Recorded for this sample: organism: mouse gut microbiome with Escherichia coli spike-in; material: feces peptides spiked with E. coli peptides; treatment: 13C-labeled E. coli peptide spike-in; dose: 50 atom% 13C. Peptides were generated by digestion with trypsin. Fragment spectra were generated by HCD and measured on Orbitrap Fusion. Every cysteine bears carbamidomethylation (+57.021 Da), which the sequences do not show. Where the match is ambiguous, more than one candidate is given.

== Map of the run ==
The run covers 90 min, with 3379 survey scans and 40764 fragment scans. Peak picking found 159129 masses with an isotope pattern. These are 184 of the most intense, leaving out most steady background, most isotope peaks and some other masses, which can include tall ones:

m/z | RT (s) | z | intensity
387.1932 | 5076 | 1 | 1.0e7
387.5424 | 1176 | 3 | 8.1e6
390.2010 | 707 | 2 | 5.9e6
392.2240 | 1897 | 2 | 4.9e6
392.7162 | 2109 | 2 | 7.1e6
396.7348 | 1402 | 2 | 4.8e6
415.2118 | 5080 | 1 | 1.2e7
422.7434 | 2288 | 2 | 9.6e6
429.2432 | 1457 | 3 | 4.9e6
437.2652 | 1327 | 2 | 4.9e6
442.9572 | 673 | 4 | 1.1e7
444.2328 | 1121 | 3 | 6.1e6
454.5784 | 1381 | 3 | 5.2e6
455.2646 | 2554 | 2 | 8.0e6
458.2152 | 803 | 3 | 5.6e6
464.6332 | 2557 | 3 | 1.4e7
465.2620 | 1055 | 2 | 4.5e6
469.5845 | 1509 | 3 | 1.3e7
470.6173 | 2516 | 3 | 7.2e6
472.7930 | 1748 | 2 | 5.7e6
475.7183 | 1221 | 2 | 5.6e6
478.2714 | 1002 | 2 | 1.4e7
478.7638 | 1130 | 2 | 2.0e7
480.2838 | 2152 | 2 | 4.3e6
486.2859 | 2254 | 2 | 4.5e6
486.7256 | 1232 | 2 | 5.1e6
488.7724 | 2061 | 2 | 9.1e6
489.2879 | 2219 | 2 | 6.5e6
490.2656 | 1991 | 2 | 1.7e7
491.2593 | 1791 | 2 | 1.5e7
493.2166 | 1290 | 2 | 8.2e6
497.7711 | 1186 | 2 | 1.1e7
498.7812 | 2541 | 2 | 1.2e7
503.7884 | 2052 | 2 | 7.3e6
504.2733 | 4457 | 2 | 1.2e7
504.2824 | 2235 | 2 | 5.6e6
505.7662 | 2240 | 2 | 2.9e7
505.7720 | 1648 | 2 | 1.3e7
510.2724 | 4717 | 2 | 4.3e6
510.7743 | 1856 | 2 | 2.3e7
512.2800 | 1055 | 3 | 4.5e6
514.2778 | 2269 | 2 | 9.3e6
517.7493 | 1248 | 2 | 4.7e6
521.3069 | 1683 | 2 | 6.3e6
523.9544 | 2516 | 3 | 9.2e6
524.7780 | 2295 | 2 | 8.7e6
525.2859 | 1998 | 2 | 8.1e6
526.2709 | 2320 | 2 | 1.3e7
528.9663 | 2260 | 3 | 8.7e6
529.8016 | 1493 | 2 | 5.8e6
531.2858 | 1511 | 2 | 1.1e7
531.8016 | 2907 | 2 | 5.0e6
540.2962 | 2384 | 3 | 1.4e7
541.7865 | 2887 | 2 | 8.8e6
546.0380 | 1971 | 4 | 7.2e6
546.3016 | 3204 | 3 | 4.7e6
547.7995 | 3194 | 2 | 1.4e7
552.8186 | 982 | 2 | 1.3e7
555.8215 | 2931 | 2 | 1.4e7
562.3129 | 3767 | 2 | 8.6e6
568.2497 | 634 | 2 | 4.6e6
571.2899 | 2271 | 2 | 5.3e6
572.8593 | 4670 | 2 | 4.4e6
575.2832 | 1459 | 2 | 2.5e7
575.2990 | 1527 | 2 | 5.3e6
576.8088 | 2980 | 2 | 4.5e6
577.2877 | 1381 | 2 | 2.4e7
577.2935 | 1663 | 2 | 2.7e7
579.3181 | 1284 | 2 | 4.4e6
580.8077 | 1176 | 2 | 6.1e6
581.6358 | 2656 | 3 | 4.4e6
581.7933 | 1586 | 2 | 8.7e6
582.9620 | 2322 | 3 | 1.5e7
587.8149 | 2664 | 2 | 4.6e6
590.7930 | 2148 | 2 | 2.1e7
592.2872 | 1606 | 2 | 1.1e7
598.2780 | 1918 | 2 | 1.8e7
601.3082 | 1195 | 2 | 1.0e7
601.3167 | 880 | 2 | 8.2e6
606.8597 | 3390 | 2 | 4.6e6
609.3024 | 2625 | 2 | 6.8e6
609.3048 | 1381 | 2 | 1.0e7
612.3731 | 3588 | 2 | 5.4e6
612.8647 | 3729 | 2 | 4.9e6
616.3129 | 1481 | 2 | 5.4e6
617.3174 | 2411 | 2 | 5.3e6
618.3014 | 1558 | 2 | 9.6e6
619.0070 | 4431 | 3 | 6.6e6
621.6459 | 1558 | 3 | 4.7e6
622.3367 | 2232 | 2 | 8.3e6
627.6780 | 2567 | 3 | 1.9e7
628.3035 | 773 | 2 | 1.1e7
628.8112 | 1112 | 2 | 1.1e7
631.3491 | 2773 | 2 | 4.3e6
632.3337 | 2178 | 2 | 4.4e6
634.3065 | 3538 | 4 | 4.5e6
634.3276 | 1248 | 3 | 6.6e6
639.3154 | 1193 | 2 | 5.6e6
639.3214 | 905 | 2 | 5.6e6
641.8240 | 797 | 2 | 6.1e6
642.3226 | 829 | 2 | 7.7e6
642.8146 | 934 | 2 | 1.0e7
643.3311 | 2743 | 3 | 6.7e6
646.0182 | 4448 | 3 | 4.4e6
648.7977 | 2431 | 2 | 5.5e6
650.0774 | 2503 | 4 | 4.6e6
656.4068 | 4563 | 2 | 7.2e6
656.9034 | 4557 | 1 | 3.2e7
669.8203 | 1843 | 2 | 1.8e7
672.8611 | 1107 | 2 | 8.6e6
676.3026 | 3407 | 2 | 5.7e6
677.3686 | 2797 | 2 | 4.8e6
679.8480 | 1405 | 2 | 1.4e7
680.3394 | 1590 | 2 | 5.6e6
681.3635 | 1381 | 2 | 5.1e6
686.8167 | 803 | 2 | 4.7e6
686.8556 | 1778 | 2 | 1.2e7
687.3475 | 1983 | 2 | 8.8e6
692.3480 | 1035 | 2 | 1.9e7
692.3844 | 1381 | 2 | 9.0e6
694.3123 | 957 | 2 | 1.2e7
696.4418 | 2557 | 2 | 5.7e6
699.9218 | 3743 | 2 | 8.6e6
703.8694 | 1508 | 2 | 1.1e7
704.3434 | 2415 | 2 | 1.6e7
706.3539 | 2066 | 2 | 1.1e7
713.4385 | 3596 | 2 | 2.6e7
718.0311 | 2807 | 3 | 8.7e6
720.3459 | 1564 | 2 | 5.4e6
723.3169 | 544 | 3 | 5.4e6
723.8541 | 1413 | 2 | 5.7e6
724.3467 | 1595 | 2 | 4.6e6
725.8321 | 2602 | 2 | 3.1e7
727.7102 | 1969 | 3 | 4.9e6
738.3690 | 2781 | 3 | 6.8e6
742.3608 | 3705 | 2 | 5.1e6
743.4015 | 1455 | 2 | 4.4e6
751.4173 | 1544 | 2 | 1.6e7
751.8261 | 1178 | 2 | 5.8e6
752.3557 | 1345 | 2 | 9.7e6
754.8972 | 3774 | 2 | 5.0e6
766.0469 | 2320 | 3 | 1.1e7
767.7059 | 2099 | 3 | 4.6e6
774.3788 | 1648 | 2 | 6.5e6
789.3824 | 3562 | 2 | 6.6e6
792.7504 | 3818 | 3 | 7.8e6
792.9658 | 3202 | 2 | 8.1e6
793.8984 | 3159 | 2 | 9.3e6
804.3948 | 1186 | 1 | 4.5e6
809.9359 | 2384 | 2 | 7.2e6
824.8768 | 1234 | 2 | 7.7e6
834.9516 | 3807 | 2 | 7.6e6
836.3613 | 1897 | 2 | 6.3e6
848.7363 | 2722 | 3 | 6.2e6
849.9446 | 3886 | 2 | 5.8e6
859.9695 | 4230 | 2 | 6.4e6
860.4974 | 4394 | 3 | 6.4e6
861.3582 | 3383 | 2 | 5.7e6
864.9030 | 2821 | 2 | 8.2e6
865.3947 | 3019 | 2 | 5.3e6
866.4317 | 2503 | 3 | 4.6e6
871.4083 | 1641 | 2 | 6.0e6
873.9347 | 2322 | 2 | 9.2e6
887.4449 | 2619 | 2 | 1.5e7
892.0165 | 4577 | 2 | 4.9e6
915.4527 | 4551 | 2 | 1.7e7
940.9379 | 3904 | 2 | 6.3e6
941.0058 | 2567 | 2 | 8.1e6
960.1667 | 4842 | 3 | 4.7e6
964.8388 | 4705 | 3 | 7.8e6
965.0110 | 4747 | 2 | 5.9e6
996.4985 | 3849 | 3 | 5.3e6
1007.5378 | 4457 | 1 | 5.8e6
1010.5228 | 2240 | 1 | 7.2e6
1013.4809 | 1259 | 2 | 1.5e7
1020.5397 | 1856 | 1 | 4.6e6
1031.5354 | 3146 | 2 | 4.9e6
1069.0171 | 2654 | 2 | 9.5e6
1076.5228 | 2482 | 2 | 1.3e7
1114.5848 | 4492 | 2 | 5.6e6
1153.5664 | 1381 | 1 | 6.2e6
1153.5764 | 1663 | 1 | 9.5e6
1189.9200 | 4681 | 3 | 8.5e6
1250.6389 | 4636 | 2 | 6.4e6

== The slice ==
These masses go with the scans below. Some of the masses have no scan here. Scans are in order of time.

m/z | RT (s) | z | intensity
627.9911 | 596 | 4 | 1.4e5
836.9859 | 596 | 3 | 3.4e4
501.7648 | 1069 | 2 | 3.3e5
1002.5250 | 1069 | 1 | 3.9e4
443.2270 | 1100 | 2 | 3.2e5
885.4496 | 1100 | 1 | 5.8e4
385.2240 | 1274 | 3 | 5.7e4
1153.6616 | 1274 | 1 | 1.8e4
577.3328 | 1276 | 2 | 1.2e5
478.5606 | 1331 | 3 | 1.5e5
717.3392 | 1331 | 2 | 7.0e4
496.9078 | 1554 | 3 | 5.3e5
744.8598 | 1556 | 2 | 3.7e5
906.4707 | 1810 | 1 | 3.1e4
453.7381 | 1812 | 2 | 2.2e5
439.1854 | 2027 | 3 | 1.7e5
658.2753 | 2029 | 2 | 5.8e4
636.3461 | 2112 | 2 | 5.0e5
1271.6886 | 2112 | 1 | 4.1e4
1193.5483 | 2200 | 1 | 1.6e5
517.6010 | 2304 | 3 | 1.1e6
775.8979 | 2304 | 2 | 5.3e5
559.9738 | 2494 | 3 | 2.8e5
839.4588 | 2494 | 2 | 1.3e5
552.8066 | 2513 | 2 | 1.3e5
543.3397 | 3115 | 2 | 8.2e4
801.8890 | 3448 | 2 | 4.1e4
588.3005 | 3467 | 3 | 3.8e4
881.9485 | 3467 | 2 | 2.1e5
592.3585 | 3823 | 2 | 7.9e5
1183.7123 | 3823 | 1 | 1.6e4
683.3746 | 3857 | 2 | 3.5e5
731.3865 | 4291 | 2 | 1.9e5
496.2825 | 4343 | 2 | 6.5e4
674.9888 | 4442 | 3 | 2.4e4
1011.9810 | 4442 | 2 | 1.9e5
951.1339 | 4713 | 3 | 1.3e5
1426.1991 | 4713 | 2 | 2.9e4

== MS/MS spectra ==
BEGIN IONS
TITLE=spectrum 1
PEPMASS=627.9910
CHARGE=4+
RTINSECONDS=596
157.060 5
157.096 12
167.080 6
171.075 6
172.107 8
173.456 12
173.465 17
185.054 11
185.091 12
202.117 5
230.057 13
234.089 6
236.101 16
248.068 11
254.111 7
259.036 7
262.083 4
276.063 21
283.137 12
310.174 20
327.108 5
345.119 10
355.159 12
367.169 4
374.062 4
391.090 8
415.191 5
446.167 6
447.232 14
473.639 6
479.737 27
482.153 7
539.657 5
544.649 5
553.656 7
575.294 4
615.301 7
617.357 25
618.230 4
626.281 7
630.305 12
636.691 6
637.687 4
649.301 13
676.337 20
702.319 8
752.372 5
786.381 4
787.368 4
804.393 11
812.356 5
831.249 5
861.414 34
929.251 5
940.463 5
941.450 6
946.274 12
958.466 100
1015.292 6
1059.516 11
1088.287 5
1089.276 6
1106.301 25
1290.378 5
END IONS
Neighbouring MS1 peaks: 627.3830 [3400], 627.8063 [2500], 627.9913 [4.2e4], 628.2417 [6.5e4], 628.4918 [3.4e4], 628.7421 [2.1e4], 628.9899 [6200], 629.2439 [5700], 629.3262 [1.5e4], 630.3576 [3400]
Fragment ions: internal PS-CO 157.096 | internal PS-H2O 167.080 | internal PS 185.091 | internal CT-CO 234.089 | a2 248.068 | internal CT 262.083 | b2 276.063 | internal PGQ 283.137 | y2 310.174 | internal SCP-H2O 327.108 | internal SCP 345.119 | internal TQH 367.169 | b3 391.090 | internal GQTQ 415.191 | internal PSCT 446.167 | y3 447.232 | b8 2+ 473.639 | y8 2+ 479.737 | b9-H2O 2+ 544.649 | b9 2+ 553.656 | y4 575.294 | b11-H2O 2+ 636.691 | internal PGQTQH 649.301 | y5 676.337 | y12 2+ 702.319 | y6-H2O 786.381 | y6-NH3 787.368 | y6 804.393 | y7 861.414 | b8-NH3 929.251 | y8-H2O 940.463 | y8-NH3 941.450 | b8 946.274 | y8 958.466 | y9 1059.516 | b9-H2O 1088.287 | b9-NH3 1089.276 | b9 1106.301 | b11 1290.378
Candidates, best first: {"CDDGCHNSCPSCTPGQTQHYK": "99%"}

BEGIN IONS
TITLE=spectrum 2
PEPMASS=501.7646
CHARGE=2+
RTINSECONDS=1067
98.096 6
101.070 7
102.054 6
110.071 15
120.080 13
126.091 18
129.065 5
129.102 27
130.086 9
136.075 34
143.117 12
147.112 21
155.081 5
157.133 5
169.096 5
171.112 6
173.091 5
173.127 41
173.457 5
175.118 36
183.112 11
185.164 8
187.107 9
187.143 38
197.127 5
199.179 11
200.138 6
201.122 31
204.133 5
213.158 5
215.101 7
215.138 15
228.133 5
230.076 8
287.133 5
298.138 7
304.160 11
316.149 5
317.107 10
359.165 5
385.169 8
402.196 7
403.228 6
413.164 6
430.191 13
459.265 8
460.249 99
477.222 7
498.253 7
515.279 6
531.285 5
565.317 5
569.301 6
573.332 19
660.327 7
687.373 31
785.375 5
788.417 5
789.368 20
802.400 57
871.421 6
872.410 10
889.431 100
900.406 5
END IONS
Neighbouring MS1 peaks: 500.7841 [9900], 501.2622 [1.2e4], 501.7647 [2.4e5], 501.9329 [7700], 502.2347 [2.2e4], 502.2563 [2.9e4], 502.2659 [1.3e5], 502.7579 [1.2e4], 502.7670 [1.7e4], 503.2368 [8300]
Fragment ions: immonium E 102.054 | internal IG-CO 143.117 | internal IG 171.112 | a2 173.127 | y1 175.118 | b2-H2O 183.112 | internal NI-CO 200.138 | b2 201.122 | internal NI 228.133 | internal DN 230.076 | y2-NH3 287.133 | b3-H2O 298.138 | y2 304.160 | b3 316.149 | internal SDN 317.107 | a4 402.196 | y3 403.228 | b4-NH3 413.164 | b4 430.191 | y4 460.249 | y5 573.332 | y6 687.373 | y7-NH3 785.375 | y7 802.400 | y8-H2O 871.421 | y8-NH3 872.410 | y8 889.431
Candidates, best first: {"ISDNIGVER": "99%"}

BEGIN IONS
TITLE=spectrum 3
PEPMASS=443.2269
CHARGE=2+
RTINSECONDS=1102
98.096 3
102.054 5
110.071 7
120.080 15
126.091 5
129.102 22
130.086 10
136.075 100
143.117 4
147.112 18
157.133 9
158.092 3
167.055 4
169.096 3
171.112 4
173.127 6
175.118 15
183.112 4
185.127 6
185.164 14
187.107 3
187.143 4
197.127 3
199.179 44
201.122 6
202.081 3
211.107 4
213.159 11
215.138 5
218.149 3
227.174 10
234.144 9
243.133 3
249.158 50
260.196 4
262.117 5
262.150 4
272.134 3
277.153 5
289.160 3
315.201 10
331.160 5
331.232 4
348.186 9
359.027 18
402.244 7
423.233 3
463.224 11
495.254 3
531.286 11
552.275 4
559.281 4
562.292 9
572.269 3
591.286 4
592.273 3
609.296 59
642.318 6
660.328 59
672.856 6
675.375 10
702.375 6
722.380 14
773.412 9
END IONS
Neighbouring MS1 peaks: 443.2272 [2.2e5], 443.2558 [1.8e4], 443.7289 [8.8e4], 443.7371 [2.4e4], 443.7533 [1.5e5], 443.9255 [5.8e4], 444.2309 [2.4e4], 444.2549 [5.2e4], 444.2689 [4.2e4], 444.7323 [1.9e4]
Fragment ions: immonium F 120.080 | y1-H2O 129.102 | y1-NH3 130.086 | immonium Y 136.075 | internal LG-CO 143.117 | y1 147.112 | internal LG 171.112 | internal NS 202.081 | y2 234.144 | a2 249.158 | internal FN 262.117 | b2 277.153 | y3-NH3 331.160 | y3 348.186 | y4 495.254 | y5 552.275 | y6-H2O 591.286 | y6-NH3 592.273 | y6 609.296 | y7 722.380
Candidates, best first: {"YLGGFNSK": "99%"}

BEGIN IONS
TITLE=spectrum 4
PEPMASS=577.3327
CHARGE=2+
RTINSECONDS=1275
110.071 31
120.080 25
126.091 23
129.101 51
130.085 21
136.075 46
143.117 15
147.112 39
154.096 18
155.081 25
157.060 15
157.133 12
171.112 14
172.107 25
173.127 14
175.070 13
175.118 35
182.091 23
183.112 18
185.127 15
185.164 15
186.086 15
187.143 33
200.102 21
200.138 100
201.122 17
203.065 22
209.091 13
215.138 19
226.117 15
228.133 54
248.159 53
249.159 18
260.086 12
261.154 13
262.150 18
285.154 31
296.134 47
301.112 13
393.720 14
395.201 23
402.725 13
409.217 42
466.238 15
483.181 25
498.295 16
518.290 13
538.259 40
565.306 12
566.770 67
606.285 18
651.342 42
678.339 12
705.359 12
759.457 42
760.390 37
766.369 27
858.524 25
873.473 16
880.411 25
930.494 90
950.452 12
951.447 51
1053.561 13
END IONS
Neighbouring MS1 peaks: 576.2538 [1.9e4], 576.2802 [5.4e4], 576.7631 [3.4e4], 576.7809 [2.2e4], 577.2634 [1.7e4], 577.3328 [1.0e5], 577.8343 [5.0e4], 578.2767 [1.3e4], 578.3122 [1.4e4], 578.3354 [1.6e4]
Fragment ions: immonium H 110.071 | y1-H2O 129.101 | y1-NH3 130.085 | y1 147.112 | y2 248.159 | b3 296.134 | b4 395.201 | b5 466.238 | y9 2+ 498.295 | b6 565.306 | y7 759.457 | y8 858.524
Candidates, best first: {"GTHVAVLLDTK": "99%"}
Likely co-fragmented peptide: QAANDLEFSR (2+), giving y1 175.118 | b2 200.102 | y2 262.150 | y3 409.217 | y4 538.259 | y5 651.342 | y6 766.369 | y7 880.411 | y8 951.447

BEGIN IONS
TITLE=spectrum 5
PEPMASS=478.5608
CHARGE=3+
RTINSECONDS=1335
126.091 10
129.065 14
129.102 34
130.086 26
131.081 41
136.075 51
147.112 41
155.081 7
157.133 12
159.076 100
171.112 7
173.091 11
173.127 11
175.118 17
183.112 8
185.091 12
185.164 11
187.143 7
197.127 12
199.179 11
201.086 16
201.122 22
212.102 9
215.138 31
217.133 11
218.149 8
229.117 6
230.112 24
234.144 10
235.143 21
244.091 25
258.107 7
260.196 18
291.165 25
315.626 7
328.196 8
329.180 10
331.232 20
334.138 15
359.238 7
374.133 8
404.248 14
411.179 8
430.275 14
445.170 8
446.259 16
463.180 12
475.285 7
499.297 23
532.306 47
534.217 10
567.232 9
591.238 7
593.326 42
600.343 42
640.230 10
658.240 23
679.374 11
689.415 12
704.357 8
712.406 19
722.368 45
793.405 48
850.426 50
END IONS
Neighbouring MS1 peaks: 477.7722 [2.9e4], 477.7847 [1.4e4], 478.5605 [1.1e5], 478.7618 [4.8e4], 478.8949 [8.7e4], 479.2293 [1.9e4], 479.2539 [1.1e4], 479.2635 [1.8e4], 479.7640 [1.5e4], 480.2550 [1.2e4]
Fragment ions: y1-H2O 129.102 | y1-NH3 130.086 | y1 147.112 | y2 234.144 | y3 291.165 | y4 404.248 | b3 411.179 | y5 475.285 | y6 532.306 | b5-H2O 640.230 | b5 658.240 | y7 679.374
Candidates, best first: {"CIHSCPFGAIGSK": "99%"}

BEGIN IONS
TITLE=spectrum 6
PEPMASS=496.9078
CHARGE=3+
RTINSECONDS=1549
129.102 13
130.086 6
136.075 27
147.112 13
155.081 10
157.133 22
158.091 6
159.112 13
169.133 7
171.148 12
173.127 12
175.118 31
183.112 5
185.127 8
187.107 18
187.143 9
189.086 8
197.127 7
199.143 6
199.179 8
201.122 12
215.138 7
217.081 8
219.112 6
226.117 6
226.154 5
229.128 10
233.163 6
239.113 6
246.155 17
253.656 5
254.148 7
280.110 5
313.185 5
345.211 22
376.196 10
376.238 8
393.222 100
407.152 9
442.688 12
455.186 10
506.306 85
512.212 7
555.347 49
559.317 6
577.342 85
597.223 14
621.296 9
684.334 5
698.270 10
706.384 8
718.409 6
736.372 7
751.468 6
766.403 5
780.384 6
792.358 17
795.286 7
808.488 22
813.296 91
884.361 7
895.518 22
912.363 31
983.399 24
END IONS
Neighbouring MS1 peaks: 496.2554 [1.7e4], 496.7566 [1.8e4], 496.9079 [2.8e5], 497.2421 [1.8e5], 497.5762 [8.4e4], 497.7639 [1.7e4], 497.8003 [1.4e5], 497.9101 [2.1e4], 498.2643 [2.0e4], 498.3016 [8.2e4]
Fragment ions: internal AI-CO 157.133 | y1-NH3 158.091 | y1 175.118 | internal AI 185.127 | a2 189.086 | b2 217.081 | internal FA 219.112 | y2-NH3 229.128 | internal TH 239.113 | y2 246.155 | y4 2+ 253.656 | y3-NH3 376.196 | y3 393.222 | b8 2+ 407.152 | b4 455.186 | y4 506.306 | b5 512.212 | y5 577.342 | b7 698.270 | b8-H2O 795.286 | b8 813.296 | b9 912.363 | b10 983.399
Candidates, best first: {"SETHGGEDVAIFAR": "99%"}
Likely co-fragmented peptide: VSGPVPLPTK (2+), giving y1 147.112 | b2 187.107 | y3 345.211 | y5 555.347 | y7 751.468 | y8 808.488 | y9 895.518

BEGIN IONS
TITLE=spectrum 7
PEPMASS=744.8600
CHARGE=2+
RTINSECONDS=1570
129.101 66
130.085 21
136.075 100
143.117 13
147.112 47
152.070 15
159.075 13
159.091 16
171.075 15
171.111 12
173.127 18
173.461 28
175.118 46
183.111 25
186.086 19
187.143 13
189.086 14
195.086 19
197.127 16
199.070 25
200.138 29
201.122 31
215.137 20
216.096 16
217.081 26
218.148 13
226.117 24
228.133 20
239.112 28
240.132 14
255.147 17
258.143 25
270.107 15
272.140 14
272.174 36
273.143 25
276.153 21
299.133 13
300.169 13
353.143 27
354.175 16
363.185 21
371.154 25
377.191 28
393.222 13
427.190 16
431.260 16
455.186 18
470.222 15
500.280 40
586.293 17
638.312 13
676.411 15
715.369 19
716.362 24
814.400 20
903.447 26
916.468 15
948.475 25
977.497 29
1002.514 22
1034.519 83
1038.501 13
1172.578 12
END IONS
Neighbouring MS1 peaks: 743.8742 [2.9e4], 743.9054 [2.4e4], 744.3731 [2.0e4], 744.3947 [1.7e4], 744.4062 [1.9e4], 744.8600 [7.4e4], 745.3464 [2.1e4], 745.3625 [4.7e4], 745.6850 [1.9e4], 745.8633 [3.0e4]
Same neutral mass as scan 6, at another charge and at about the same time. The peaks in common include that scan's b2, b4, y1 and y3.
Fragment ions: y1 175.118 | a2 189.086 | b2-H2O 199.070 | b2 217.081 | y3 393.222 | a4 427.190 | internal VAIF 431.260 | b4 455.186 | y11 2+ 586.293 | y6 676.411 | y8-NH3 903.447 | y9 977.497 | y10 1034.519
Candidates, best first: {"SETHGGEDVAIFAR": "99%"}

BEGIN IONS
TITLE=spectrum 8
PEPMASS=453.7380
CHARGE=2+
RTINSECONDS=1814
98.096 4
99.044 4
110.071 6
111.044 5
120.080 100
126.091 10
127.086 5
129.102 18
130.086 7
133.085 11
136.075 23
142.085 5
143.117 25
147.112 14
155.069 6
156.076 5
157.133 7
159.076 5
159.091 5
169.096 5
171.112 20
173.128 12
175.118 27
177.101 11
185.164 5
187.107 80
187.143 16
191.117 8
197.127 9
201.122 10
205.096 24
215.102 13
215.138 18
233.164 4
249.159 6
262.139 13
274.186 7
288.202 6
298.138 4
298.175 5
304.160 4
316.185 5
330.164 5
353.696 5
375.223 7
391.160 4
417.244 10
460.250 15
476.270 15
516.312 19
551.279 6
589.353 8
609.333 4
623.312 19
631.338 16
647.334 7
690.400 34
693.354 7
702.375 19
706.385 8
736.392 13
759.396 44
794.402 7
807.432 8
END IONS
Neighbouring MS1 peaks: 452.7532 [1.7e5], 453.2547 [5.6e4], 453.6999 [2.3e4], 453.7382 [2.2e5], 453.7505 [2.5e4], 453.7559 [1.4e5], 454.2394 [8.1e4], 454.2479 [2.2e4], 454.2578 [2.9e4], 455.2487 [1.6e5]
Fragment ions: immonium F 120.080 | y1 175.118 | a2 177.101 | b2 205.096 | y2 304.160 | b4 391.160 | y3 417.244 | y4 516.312 | y5 631.338 | y6 702.375 | y7 759.396
Candidates, best first: {"FGADVLER": "98%"}

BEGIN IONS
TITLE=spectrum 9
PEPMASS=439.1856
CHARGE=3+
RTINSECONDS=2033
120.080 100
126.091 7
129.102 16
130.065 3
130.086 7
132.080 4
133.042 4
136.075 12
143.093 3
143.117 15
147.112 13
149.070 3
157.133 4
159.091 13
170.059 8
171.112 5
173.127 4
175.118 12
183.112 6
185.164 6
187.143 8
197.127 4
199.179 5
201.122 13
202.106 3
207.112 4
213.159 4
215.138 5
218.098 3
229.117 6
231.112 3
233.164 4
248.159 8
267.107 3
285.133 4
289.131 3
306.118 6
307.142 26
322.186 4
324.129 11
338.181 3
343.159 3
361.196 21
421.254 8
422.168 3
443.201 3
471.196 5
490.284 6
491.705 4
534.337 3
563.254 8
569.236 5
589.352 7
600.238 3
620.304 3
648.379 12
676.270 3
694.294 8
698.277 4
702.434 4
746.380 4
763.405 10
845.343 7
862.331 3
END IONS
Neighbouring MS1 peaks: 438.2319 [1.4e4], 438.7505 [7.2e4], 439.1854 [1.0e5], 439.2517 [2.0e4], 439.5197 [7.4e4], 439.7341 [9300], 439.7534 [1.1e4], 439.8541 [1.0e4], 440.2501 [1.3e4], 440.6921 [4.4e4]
Fragment ions: immonium F 120.080 | y1-H2O 129.102 | y1-NH3 130.086 | immonium C(cam) 133.042 | y1 147.112 | y2-H2O 289.131 | internal GEH-H2O 306.118 | y2 307.142 | internal GEH 324.129 | y3 422.168 | a4 443.201 | b4 471.196 | y7 2+ 491.705 | y4 569.236 | y5 698.277 | y6 845.343
Candidates, best first: {"FGEHFEFDCK": "99%"}

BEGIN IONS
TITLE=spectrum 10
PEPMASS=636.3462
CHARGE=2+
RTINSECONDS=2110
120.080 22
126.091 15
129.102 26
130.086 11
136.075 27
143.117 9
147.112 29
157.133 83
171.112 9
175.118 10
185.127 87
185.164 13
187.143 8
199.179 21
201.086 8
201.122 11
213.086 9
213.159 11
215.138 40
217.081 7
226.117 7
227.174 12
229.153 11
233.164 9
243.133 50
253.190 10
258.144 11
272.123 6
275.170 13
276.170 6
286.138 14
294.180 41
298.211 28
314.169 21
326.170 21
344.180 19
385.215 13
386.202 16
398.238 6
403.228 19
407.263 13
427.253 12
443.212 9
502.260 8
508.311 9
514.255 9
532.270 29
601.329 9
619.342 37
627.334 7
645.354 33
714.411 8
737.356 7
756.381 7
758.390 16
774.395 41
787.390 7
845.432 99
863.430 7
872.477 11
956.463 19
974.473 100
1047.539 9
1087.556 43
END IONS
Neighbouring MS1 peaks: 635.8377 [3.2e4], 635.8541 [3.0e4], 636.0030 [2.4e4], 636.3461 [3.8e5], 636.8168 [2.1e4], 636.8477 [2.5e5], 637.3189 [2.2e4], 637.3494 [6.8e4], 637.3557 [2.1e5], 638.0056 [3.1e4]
Fragment ions: y1-H2O 129.102 | y1-NH3 130.086 | y1 147.112 | a2 157.133 | b2 185.127 | internal LI-CO 199.179 | internal EA 201.086 | internal IE-CO 215.138 | internal LI 227.174 | internal IE 243.133 | y2-NH3 258.144 | y2 275.170 | b3 298.211 | internal IEA 314.169 | y3-H2O 385.215 | y3-NH3 386.202 | y3 403.228 | b4 427.253 | internal IEAE 443.212 | y4-H2O 514.255 | y4 532.270 | b6 627.334 | y5 645.354 | y6-H2O 756.381 | y6 774.395 | y7 845.432 | y8-H2O 956.463 | y8 974.473 | y9 1087.556
Candidates, best first: {"ALIEAELEQQK": "99%"}

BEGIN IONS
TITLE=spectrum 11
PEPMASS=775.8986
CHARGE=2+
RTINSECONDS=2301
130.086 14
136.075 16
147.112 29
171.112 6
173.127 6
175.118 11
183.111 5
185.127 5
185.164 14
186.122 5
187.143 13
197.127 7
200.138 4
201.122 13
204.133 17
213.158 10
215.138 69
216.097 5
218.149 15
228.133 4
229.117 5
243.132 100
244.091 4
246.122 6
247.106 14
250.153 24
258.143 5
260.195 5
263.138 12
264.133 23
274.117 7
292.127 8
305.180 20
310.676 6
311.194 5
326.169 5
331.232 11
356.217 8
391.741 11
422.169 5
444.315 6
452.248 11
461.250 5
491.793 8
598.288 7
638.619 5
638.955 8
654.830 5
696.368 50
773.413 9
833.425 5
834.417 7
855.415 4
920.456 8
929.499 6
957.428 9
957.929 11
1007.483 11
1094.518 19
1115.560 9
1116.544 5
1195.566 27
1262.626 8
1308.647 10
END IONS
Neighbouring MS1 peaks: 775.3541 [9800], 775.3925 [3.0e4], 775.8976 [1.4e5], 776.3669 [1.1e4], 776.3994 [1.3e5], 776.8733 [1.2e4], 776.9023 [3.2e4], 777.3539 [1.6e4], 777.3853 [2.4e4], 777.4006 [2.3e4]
Fragment ions: y1-NH3 130.086 | y1 147.112 | y2-H2O 186.122 | y2 204.133 | a2 215.138 | b2 243.132 | y3 305.180 | b3 356.217 | y4 452.248 | y11 2+ 598.288 | y12 2+ 654.830 | y6 696.368 | y7 833.425 | b8 855.415 | y8 920.456 | y9 1007.483 | y10 1094.518 | y11 1195.566 | y12 1308.647
Candidates, best first: {"LEITSSSHPFFTGK": "99%"}

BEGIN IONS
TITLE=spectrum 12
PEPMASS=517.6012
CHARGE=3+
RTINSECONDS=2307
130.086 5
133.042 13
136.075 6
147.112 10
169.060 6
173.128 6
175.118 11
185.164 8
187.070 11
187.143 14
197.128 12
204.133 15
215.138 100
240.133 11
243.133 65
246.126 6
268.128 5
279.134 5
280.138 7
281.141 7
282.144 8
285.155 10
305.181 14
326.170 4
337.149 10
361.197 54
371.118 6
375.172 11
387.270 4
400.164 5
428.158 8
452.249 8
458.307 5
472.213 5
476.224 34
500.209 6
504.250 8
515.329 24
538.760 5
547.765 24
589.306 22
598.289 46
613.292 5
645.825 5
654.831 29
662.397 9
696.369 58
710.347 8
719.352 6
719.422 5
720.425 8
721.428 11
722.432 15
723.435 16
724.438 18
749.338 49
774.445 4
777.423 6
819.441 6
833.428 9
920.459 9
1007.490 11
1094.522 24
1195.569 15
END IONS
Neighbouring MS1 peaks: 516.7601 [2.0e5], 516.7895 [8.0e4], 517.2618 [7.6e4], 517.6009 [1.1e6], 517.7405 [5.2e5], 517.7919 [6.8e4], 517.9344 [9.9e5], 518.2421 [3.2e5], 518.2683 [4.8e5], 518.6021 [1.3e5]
Same neutral mass as scan 11, at another charge and at about the same time. Recurring here: that scan's y6, y7, y8, y9, y10, y11, y11 2+ and y12 2+.
Fragment ions: y1-NH3 130.086 | y1 147.112 | y2 204.133 | a2 215.138 | b2 243.133 | y3 305.181 | y4 452.249 | y9 2+ 504.250 | y10-H2O 2+ 538.760 | y10 2+ 547.765 | y11 2+ 598.289 | y12-H2O 2+ 645.825 | y12 2+ 654.831 | y6 696.369 | y13-H2O 2+ 710.347 | y13 2+ 719.352 | y7 833.428 | y8 920.459 | y9 1007.490 | y10 1094.522 | y11 1195.569
Candidates, best first: {"LEITSSSHPFFTGK": "99%"}

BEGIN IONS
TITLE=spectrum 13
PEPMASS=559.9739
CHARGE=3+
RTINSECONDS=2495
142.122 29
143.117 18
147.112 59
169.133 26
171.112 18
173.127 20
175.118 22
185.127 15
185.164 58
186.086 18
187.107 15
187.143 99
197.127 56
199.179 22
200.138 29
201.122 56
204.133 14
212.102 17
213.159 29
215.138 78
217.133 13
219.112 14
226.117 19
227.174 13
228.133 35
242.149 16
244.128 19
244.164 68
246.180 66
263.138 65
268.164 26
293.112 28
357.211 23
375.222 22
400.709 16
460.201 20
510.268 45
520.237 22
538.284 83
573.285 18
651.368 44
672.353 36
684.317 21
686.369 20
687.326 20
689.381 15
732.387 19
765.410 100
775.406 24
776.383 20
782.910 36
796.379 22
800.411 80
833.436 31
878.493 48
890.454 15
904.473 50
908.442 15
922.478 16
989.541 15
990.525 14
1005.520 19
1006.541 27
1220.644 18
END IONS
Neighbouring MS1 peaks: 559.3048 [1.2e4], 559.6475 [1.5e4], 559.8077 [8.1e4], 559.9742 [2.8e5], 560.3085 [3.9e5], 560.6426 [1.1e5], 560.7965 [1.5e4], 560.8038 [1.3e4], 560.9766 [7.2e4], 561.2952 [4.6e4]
Fragment ions: y1 147.112 | a2 187.143 | b2-H2O 197.127 | internal VQ-CO 200.138 | b2 215.138 | internal VQ 228.133 | internal QI 242.149 | internal DK 244.128 | y2 246.180 | internal YE 293.112 | y3-H2O 357.211 | y3 375.222 | b7 2+ 400.709 | internal TDKD 460.201 | internal NIYE 520.237 | y4 538.284 | b5 573.285 | y5 651.368 | b6 672.353 | y12 2+ 732.387 | y6 765.410 | y13 2+ 782.910 | b7 800.411 | y7 878.493 | y10 1220.644
Candidates, best first: {"ITDKDVQINIYEVK": "99%"}

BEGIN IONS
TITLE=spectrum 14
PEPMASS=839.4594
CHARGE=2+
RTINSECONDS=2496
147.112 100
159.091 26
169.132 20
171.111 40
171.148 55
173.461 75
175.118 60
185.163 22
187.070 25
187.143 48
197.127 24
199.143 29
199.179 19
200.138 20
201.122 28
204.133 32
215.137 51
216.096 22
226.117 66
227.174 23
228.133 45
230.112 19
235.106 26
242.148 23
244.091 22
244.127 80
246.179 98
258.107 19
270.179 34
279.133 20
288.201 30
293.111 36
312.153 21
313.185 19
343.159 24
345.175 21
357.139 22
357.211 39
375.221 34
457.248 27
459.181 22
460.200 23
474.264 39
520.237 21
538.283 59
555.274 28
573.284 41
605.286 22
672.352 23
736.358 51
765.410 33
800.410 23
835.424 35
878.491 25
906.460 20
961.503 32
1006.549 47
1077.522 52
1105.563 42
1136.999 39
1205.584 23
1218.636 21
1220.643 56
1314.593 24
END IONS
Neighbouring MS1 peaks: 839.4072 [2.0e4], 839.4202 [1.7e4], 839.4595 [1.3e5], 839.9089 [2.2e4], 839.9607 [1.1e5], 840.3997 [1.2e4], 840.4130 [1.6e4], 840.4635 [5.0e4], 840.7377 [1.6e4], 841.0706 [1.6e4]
Same neutral mass as scan 13, at another charge and at about the same time. The peaks in common include that scan's b7, y1, y2, y3, y4, y6, y7 and y10.
Fragment ions: y1 147.112 | a2 187.143 | b2-H2O 197.127 | b2 215.137 | y2 246.179 | b3-H2O 312.153 | internal DVQ 343.159 | internal TDK 345.175 | y3-H2O 357.211 | y3 375.221 | b8 2+ 457.248 | internal TDKD 460.200 | internal NIYE 520.237 | y4 538.283 | b5-H2O 555.274 | b5 573.284 | b6 672.352 | y6 765.410 | b7 800.410 | y7 878.491 | y8 1006.549 | y10 1220.643
Candidates, best first: {"ITDKDVQINIYEVK": "99%"}

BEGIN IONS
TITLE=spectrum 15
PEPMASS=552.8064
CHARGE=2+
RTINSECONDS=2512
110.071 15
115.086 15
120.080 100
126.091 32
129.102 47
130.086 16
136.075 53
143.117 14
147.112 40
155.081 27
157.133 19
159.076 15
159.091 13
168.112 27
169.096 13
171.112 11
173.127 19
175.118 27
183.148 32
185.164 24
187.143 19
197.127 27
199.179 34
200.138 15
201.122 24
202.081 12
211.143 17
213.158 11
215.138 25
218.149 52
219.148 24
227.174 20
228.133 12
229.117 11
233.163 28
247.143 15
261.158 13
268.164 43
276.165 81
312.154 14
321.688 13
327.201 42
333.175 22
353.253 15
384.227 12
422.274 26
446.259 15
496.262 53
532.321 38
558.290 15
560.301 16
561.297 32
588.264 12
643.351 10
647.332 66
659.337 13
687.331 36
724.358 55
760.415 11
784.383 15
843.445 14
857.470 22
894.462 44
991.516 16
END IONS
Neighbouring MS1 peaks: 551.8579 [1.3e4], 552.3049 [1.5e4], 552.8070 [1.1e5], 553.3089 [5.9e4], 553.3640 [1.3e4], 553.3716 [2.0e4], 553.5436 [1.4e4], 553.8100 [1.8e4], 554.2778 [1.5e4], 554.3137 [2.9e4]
Fragment ions: immonium Y 136.075 | y1 175.118 | a2 183.148 | b2 211.143 | b3 268.164 | y2 276.165 | y9 2+ 496.262 | y5 561.297 | y6 724.358 | y8 894.462 | y9 991.516
Candidates, best first: {"IPGIYGIDTR": "99%"}

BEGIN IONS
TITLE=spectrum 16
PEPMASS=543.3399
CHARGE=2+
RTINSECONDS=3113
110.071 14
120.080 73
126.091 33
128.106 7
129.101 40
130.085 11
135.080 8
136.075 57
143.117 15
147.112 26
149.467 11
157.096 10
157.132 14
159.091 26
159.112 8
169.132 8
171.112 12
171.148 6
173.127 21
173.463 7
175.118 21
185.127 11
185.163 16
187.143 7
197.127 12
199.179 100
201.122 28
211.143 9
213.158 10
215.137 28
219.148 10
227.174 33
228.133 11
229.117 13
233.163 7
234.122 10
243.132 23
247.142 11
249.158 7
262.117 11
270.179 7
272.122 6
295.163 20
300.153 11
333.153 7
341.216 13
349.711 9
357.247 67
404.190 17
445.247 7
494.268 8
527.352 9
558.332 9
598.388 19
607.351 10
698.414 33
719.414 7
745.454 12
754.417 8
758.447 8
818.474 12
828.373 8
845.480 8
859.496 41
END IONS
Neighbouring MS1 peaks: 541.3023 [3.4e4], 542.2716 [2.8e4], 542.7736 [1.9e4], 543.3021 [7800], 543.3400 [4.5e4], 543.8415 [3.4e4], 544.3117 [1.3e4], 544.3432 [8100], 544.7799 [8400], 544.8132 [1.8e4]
Fragment ions: immonium F 120.080 | y1-H2O 129.101 | y1-NH3 130.085 | y1 147.112 | a2 199.179 | b2 227.174 | internal NFA 333.153 | b3 341.216 | y3 357.247 | internal NFAA 404.190 | y5 527.352 | y6 598.388 | y7 745.454 | y8 859.496
Candidates, best first: {"IINFAAVPIK": "99%"}

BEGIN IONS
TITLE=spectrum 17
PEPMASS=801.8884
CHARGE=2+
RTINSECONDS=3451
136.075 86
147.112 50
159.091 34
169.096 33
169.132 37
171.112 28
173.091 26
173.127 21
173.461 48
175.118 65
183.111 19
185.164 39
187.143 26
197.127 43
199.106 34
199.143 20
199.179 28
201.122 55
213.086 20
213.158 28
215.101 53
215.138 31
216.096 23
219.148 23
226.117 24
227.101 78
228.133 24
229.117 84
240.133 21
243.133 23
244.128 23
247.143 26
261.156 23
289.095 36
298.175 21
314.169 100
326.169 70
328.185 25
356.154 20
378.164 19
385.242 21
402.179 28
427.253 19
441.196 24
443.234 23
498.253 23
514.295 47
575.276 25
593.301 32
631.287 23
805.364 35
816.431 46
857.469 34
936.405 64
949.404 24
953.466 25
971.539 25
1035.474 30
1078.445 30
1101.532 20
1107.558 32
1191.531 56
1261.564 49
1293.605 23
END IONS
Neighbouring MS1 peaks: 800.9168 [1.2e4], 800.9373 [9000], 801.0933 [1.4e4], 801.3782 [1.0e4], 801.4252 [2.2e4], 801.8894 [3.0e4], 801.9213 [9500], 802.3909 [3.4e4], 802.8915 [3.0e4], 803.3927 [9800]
Fragment ions: y1 175.118 | a2 201.122 | b2 229.117 | y5 575.276 | y11 2+ 631.287 | y7 805.364 | y8 936.405 | y9 1035.474 | y11 1261.564
Candidates, best first: {"IDLPEVMTEGEVDR": "99%"}

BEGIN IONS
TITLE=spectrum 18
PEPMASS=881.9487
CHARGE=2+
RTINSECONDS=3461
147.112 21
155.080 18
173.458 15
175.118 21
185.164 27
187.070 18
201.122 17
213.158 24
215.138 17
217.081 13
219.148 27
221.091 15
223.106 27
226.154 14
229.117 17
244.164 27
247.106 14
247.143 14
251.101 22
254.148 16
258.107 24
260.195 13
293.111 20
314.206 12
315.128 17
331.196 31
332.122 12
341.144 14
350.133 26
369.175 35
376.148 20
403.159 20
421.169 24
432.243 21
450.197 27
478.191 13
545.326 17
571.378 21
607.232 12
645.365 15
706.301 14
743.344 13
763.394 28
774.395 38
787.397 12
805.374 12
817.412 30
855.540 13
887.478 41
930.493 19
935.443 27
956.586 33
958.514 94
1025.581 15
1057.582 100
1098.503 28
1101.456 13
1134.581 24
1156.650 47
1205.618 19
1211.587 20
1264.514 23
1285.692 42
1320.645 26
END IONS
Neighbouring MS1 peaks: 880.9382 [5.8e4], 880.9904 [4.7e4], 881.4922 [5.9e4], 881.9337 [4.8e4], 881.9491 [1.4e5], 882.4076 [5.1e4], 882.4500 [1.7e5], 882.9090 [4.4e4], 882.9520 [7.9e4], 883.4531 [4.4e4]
Fragment ions: y1 147.112 | y2-H2O 226.154 | y2 244.164 | b3 258.107 | b4 315.128 | y3 331.196 | internal EGY-H2O 332.122 | internal EGY 350.133 | internal AEGY 421.169 | y4 432.243 | a5 450.197 | b5 478.191 | y5 545.326 | b6 607.232 | b7 706.301 | y7 774.395 | b8 805.374 | y8 887.478 | y9 958.514 | y10 1057.582 | y11 1156.650 | y12 1285.692
Candidates, best first: {"GAEGYEVVAINDLTSPK": "99%"}

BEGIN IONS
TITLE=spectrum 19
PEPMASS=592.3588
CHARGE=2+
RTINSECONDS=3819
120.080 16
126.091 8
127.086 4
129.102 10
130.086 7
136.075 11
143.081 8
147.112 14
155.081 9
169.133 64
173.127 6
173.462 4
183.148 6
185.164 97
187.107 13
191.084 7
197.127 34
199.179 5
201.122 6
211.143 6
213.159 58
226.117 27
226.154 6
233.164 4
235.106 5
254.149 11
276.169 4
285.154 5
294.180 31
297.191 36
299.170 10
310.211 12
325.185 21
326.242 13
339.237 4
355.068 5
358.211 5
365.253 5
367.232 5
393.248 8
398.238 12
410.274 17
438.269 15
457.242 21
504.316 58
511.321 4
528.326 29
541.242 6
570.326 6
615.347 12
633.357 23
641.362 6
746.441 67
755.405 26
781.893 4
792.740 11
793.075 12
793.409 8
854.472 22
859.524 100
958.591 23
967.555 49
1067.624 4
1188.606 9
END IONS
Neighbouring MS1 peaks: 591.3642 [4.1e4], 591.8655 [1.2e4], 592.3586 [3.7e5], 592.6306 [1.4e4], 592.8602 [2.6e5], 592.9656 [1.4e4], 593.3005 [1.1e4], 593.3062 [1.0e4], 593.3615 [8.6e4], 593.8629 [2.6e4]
Fragment ions: immonium F 120.080 | y1-H2O 129.102 | y1-NH3 130.086 | y1 147.112 | b3 226.117 | internal GPV 254.149 | y2-H2O 276.169 | y2 294.180 | a4 297.191 | internal PVL 310.211 | b4 325.185 | internal VLL 326.242 | internal PIF 358.211 | internal GPVL 367.232 | a5 410.274 | b5 438.269 | y4 504.316 | y9 2+ 528.326 | y5-H2O 615.347 | y5 633.357 | y6 746.441 | y7 859.524 | y8 958.591
Candidates, best first: {"AGPVLLEPIFK": "99%"}

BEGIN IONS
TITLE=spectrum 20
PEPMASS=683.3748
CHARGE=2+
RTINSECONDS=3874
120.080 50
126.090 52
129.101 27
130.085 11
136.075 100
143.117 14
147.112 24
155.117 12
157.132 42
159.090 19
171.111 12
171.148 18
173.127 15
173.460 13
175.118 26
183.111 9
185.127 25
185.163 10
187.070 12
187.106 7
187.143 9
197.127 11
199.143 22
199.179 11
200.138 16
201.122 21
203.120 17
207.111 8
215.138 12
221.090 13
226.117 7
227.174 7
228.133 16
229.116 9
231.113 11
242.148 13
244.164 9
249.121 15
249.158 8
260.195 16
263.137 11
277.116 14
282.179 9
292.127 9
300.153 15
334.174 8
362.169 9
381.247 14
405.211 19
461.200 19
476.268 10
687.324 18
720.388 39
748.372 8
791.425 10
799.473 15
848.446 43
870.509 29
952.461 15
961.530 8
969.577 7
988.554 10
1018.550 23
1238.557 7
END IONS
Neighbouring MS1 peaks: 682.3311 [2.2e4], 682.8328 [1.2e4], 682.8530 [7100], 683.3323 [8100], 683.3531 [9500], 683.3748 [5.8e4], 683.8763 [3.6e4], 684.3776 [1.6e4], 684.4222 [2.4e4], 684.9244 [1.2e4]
Fragment ions: immonium F 120.080 | y1-H2O 129.101 | y1-NH3 130.085 | immonium Y 136.075 | y1 147.112 | a2 157.132 | b2 185.127 | internal GAP 226.117 | internal GIG 228.133 | internal IGA 242.148 | y2 260.195 | internal LYG 334.174 | b4 405.211 | internal PFTD 461.200 | y4 476.268 | y6 720.388 | y7 791.425 | y8 848.446 | y9 961.530 | y10 1018.550
Candidates, best first: {"ALYGIGAPFTDLK": "99%"}

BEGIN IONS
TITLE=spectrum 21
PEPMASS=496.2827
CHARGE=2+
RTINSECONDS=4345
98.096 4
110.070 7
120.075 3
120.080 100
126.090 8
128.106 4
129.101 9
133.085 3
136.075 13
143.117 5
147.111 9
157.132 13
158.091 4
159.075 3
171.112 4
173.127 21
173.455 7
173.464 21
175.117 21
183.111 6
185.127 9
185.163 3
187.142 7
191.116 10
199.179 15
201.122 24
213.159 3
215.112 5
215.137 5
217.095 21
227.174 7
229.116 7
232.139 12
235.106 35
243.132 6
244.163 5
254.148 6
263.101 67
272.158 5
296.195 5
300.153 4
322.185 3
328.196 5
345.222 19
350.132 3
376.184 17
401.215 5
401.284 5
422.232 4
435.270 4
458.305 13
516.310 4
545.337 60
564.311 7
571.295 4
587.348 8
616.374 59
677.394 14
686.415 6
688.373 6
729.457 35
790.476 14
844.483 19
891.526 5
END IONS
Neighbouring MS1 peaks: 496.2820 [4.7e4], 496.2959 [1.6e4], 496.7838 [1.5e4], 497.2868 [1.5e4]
Fragment ions: immonium F 120.080 | internal LG-CO 143.117 | internal LA-CO 157.132 | y1-NH3 158.091 | internal AS 159.075 | internal LG 171.112 | internal SI-CO 173.127 | y1 175.117 | internal SI-H2O 183.111 | internal LA 185.127 | internal IL-CO 199.179 | internal SI 201.122 | y2-NH3 215.112 | internal IL 227.174 | internal DL 229.116 | y2 232.139 | a2 235.106 | internal LAS-H2O 254.148 | b2 263.101 | internal LAS 272.158 | internal DLA 300.153 | y3-NH3 328.196 | y3 345.222 | b3 376.184 | y4 458.305 | y5 545.337 | y6 616.374 | y7 729.457 | y8 844.483
Candidates, best first: {"FDLASILGR": "99%"}

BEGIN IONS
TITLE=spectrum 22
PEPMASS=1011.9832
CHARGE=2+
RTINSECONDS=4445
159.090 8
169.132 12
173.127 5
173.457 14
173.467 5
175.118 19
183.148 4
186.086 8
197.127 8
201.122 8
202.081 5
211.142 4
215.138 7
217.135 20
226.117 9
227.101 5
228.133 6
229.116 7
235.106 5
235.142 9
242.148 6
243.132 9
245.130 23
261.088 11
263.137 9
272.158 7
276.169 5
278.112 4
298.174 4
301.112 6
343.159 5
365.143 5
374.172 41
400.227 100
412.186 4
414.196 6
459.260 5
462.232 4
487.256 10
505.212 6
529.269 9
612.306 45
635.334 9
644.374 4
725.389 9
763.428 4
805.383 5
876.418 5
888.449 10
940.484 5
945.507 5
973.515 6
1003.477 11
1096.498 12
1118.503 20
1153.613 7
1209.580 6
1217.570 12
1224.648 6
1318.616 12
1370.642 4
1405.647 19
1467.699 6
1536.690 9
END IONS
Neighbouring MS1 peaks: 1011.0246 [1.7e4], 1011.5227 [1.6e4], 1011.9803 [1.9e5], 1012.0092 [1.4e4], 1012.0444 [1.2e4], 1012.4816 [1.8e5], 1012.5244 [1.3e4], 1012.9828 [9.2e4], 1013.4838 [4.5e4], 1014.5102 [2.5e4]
Fragment ions: internal TV-CO 173.127 | y1 175.118 | internal IP-CO 183.148 | internal TV 201.122 | internal IP 211.142 | internal EL-CO 215.138 | a2 217.135 | internal PQ 226.117 | internal EL 243.132 | b2 245.130 | internal ME 261.088 | b3 374.172 | y3 400.227 | a4 459.260 | b4 487.256 | internal MELM 505.212 | y5 612.306 | y6 725.389 | y7 888.449 | y12 1405.647 | y13 1536.690
Candidates, best first: {"IMELMDTVDSYIPDPQR": "98%"}

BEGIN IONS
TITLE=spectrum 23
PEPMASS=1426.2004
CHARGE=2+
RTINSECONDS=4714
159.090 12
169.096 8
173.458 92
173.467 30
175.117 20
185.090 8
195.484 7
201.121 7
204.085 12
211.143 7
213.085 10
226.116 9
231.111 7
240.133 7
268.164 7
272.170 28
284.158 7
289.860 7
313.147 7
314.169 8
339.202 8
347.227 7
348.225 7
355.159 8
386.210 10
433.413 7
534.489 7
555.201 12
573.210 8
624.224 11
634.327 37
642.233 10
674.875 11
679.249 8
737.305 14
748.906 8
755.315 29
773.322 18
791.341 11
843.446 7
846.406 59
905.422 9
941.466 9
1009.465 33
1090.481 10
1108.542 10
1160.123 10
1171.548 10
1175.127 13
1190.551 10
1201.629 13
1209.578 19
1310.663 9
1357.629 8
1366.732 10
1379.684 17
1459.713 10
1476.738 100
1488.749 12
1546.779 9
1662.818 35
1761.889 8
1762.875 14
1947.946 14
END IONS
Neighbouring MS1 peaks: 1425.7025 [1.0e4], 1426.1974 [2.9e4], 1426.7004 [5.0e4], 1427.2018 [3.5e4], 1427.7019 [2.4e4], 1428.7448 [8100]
Fragment ions: immonium W 159.090 | y1 175.117 | internal PD-CO 185.090 | internal SL 201.121 | internal PD 213.085 | internal PGL 268.164 | y2 272.170 | internal TNP 313.147 | y3 386.210 | b6-H2O 573.210 | y5 634.327 | b8-H2O 773.322 | b8 791.341 | y7 846.406 | y8 1009.465 | b11 1090.481 | y9 1108.542 | b12-H2O 1171.548 | y10 1209.578 | b13-H2O 1357.629 | y12 1379.684 | y13-NH3 1459.713 | y13 1476.738 | y14 1662.818 | y15 1761.889 | y17 1947.946
Candidates, best first: {"ESDGTTSLIGEVWPGLTVYPDFTNPR": "99%"}

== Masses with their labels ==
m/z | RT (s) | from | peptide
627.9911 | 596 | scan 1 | CDDGCHNSCPSCTPGQTQHYK
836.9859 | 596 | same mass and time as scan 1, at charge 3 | CDDGCHNSCPSCTPGQTQHYK
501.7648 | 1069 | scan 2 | ISDNIGVER
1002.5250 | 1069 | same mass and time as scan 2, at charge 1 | ISDNIGVER
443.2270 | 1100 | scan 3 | YLGGFNSK
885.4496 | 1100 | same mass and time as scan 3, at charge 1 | YLGGFNSK
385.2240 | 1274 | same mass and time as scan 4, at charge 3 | GTHVAVLLDTK
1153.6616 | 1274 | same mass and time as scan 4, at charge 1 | GTHVAVLLDTK
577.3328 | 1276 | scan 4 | GTHVAVLLDTK
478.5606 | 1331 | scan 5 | CIHSCPFGAIGSK
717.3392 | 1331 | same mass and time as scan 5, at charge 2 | CIHSCPFGAIGSK
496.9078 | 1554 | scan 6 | SETHGGEDVAIFAR
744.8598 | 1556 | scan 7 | SETHGGEDVAIFAR
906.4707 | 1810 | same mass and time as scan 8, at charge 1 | FGADVLER
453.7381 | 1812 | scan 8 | FGADVLER
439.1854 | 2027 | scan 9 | FGEHFEFDCK
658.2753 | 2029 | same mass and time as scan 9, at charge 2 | FGEHFEFDCK
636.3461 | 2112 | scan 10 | ALIEAELEQQK
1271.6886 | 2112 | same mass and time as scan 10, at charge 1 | ALIEAELEQQK
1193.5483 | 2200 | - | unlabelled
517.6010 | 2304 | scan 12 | LEITSSSHPFFTGK
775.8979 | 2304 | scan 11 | LEITSSSHPFFTGK
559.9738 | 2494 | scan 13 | ITDKDVQINIYEVK
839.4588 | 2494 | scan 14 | ITDKDVQINIYEVK
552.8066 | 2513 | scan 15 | IPGIYGIDTR
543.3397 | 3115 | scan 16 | IINFAAVPIK
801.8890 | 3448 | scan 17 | IDLPEVMTEGEVDR
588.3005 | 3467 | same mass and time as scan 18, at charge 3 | GAEGYEVVAINDLTSPK
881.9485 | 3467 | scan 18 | GAEGYEVVAINDLTSPK
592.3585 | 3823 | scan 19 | AGPVLLEPIFK
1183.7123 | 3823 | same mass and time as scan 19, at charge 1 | AGPVLLEPIFK
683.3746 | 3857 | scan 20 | ALYGIGAPFTDLK
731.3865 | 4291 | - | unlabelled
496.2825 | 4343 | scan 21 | FDLASILGR
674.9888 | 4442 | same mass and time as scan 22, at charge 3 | IMELMDTVDSYIPDPQR
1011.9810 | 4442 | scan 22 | IMELMDTVDSYIPDPQR
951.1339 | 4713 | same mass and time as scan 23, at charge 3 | ESDGTTSLIGEVWPGLTVYPDFTNPR
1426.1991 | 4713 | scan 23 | ESDGTTSLIGEVWPGLTVYPDFTNPR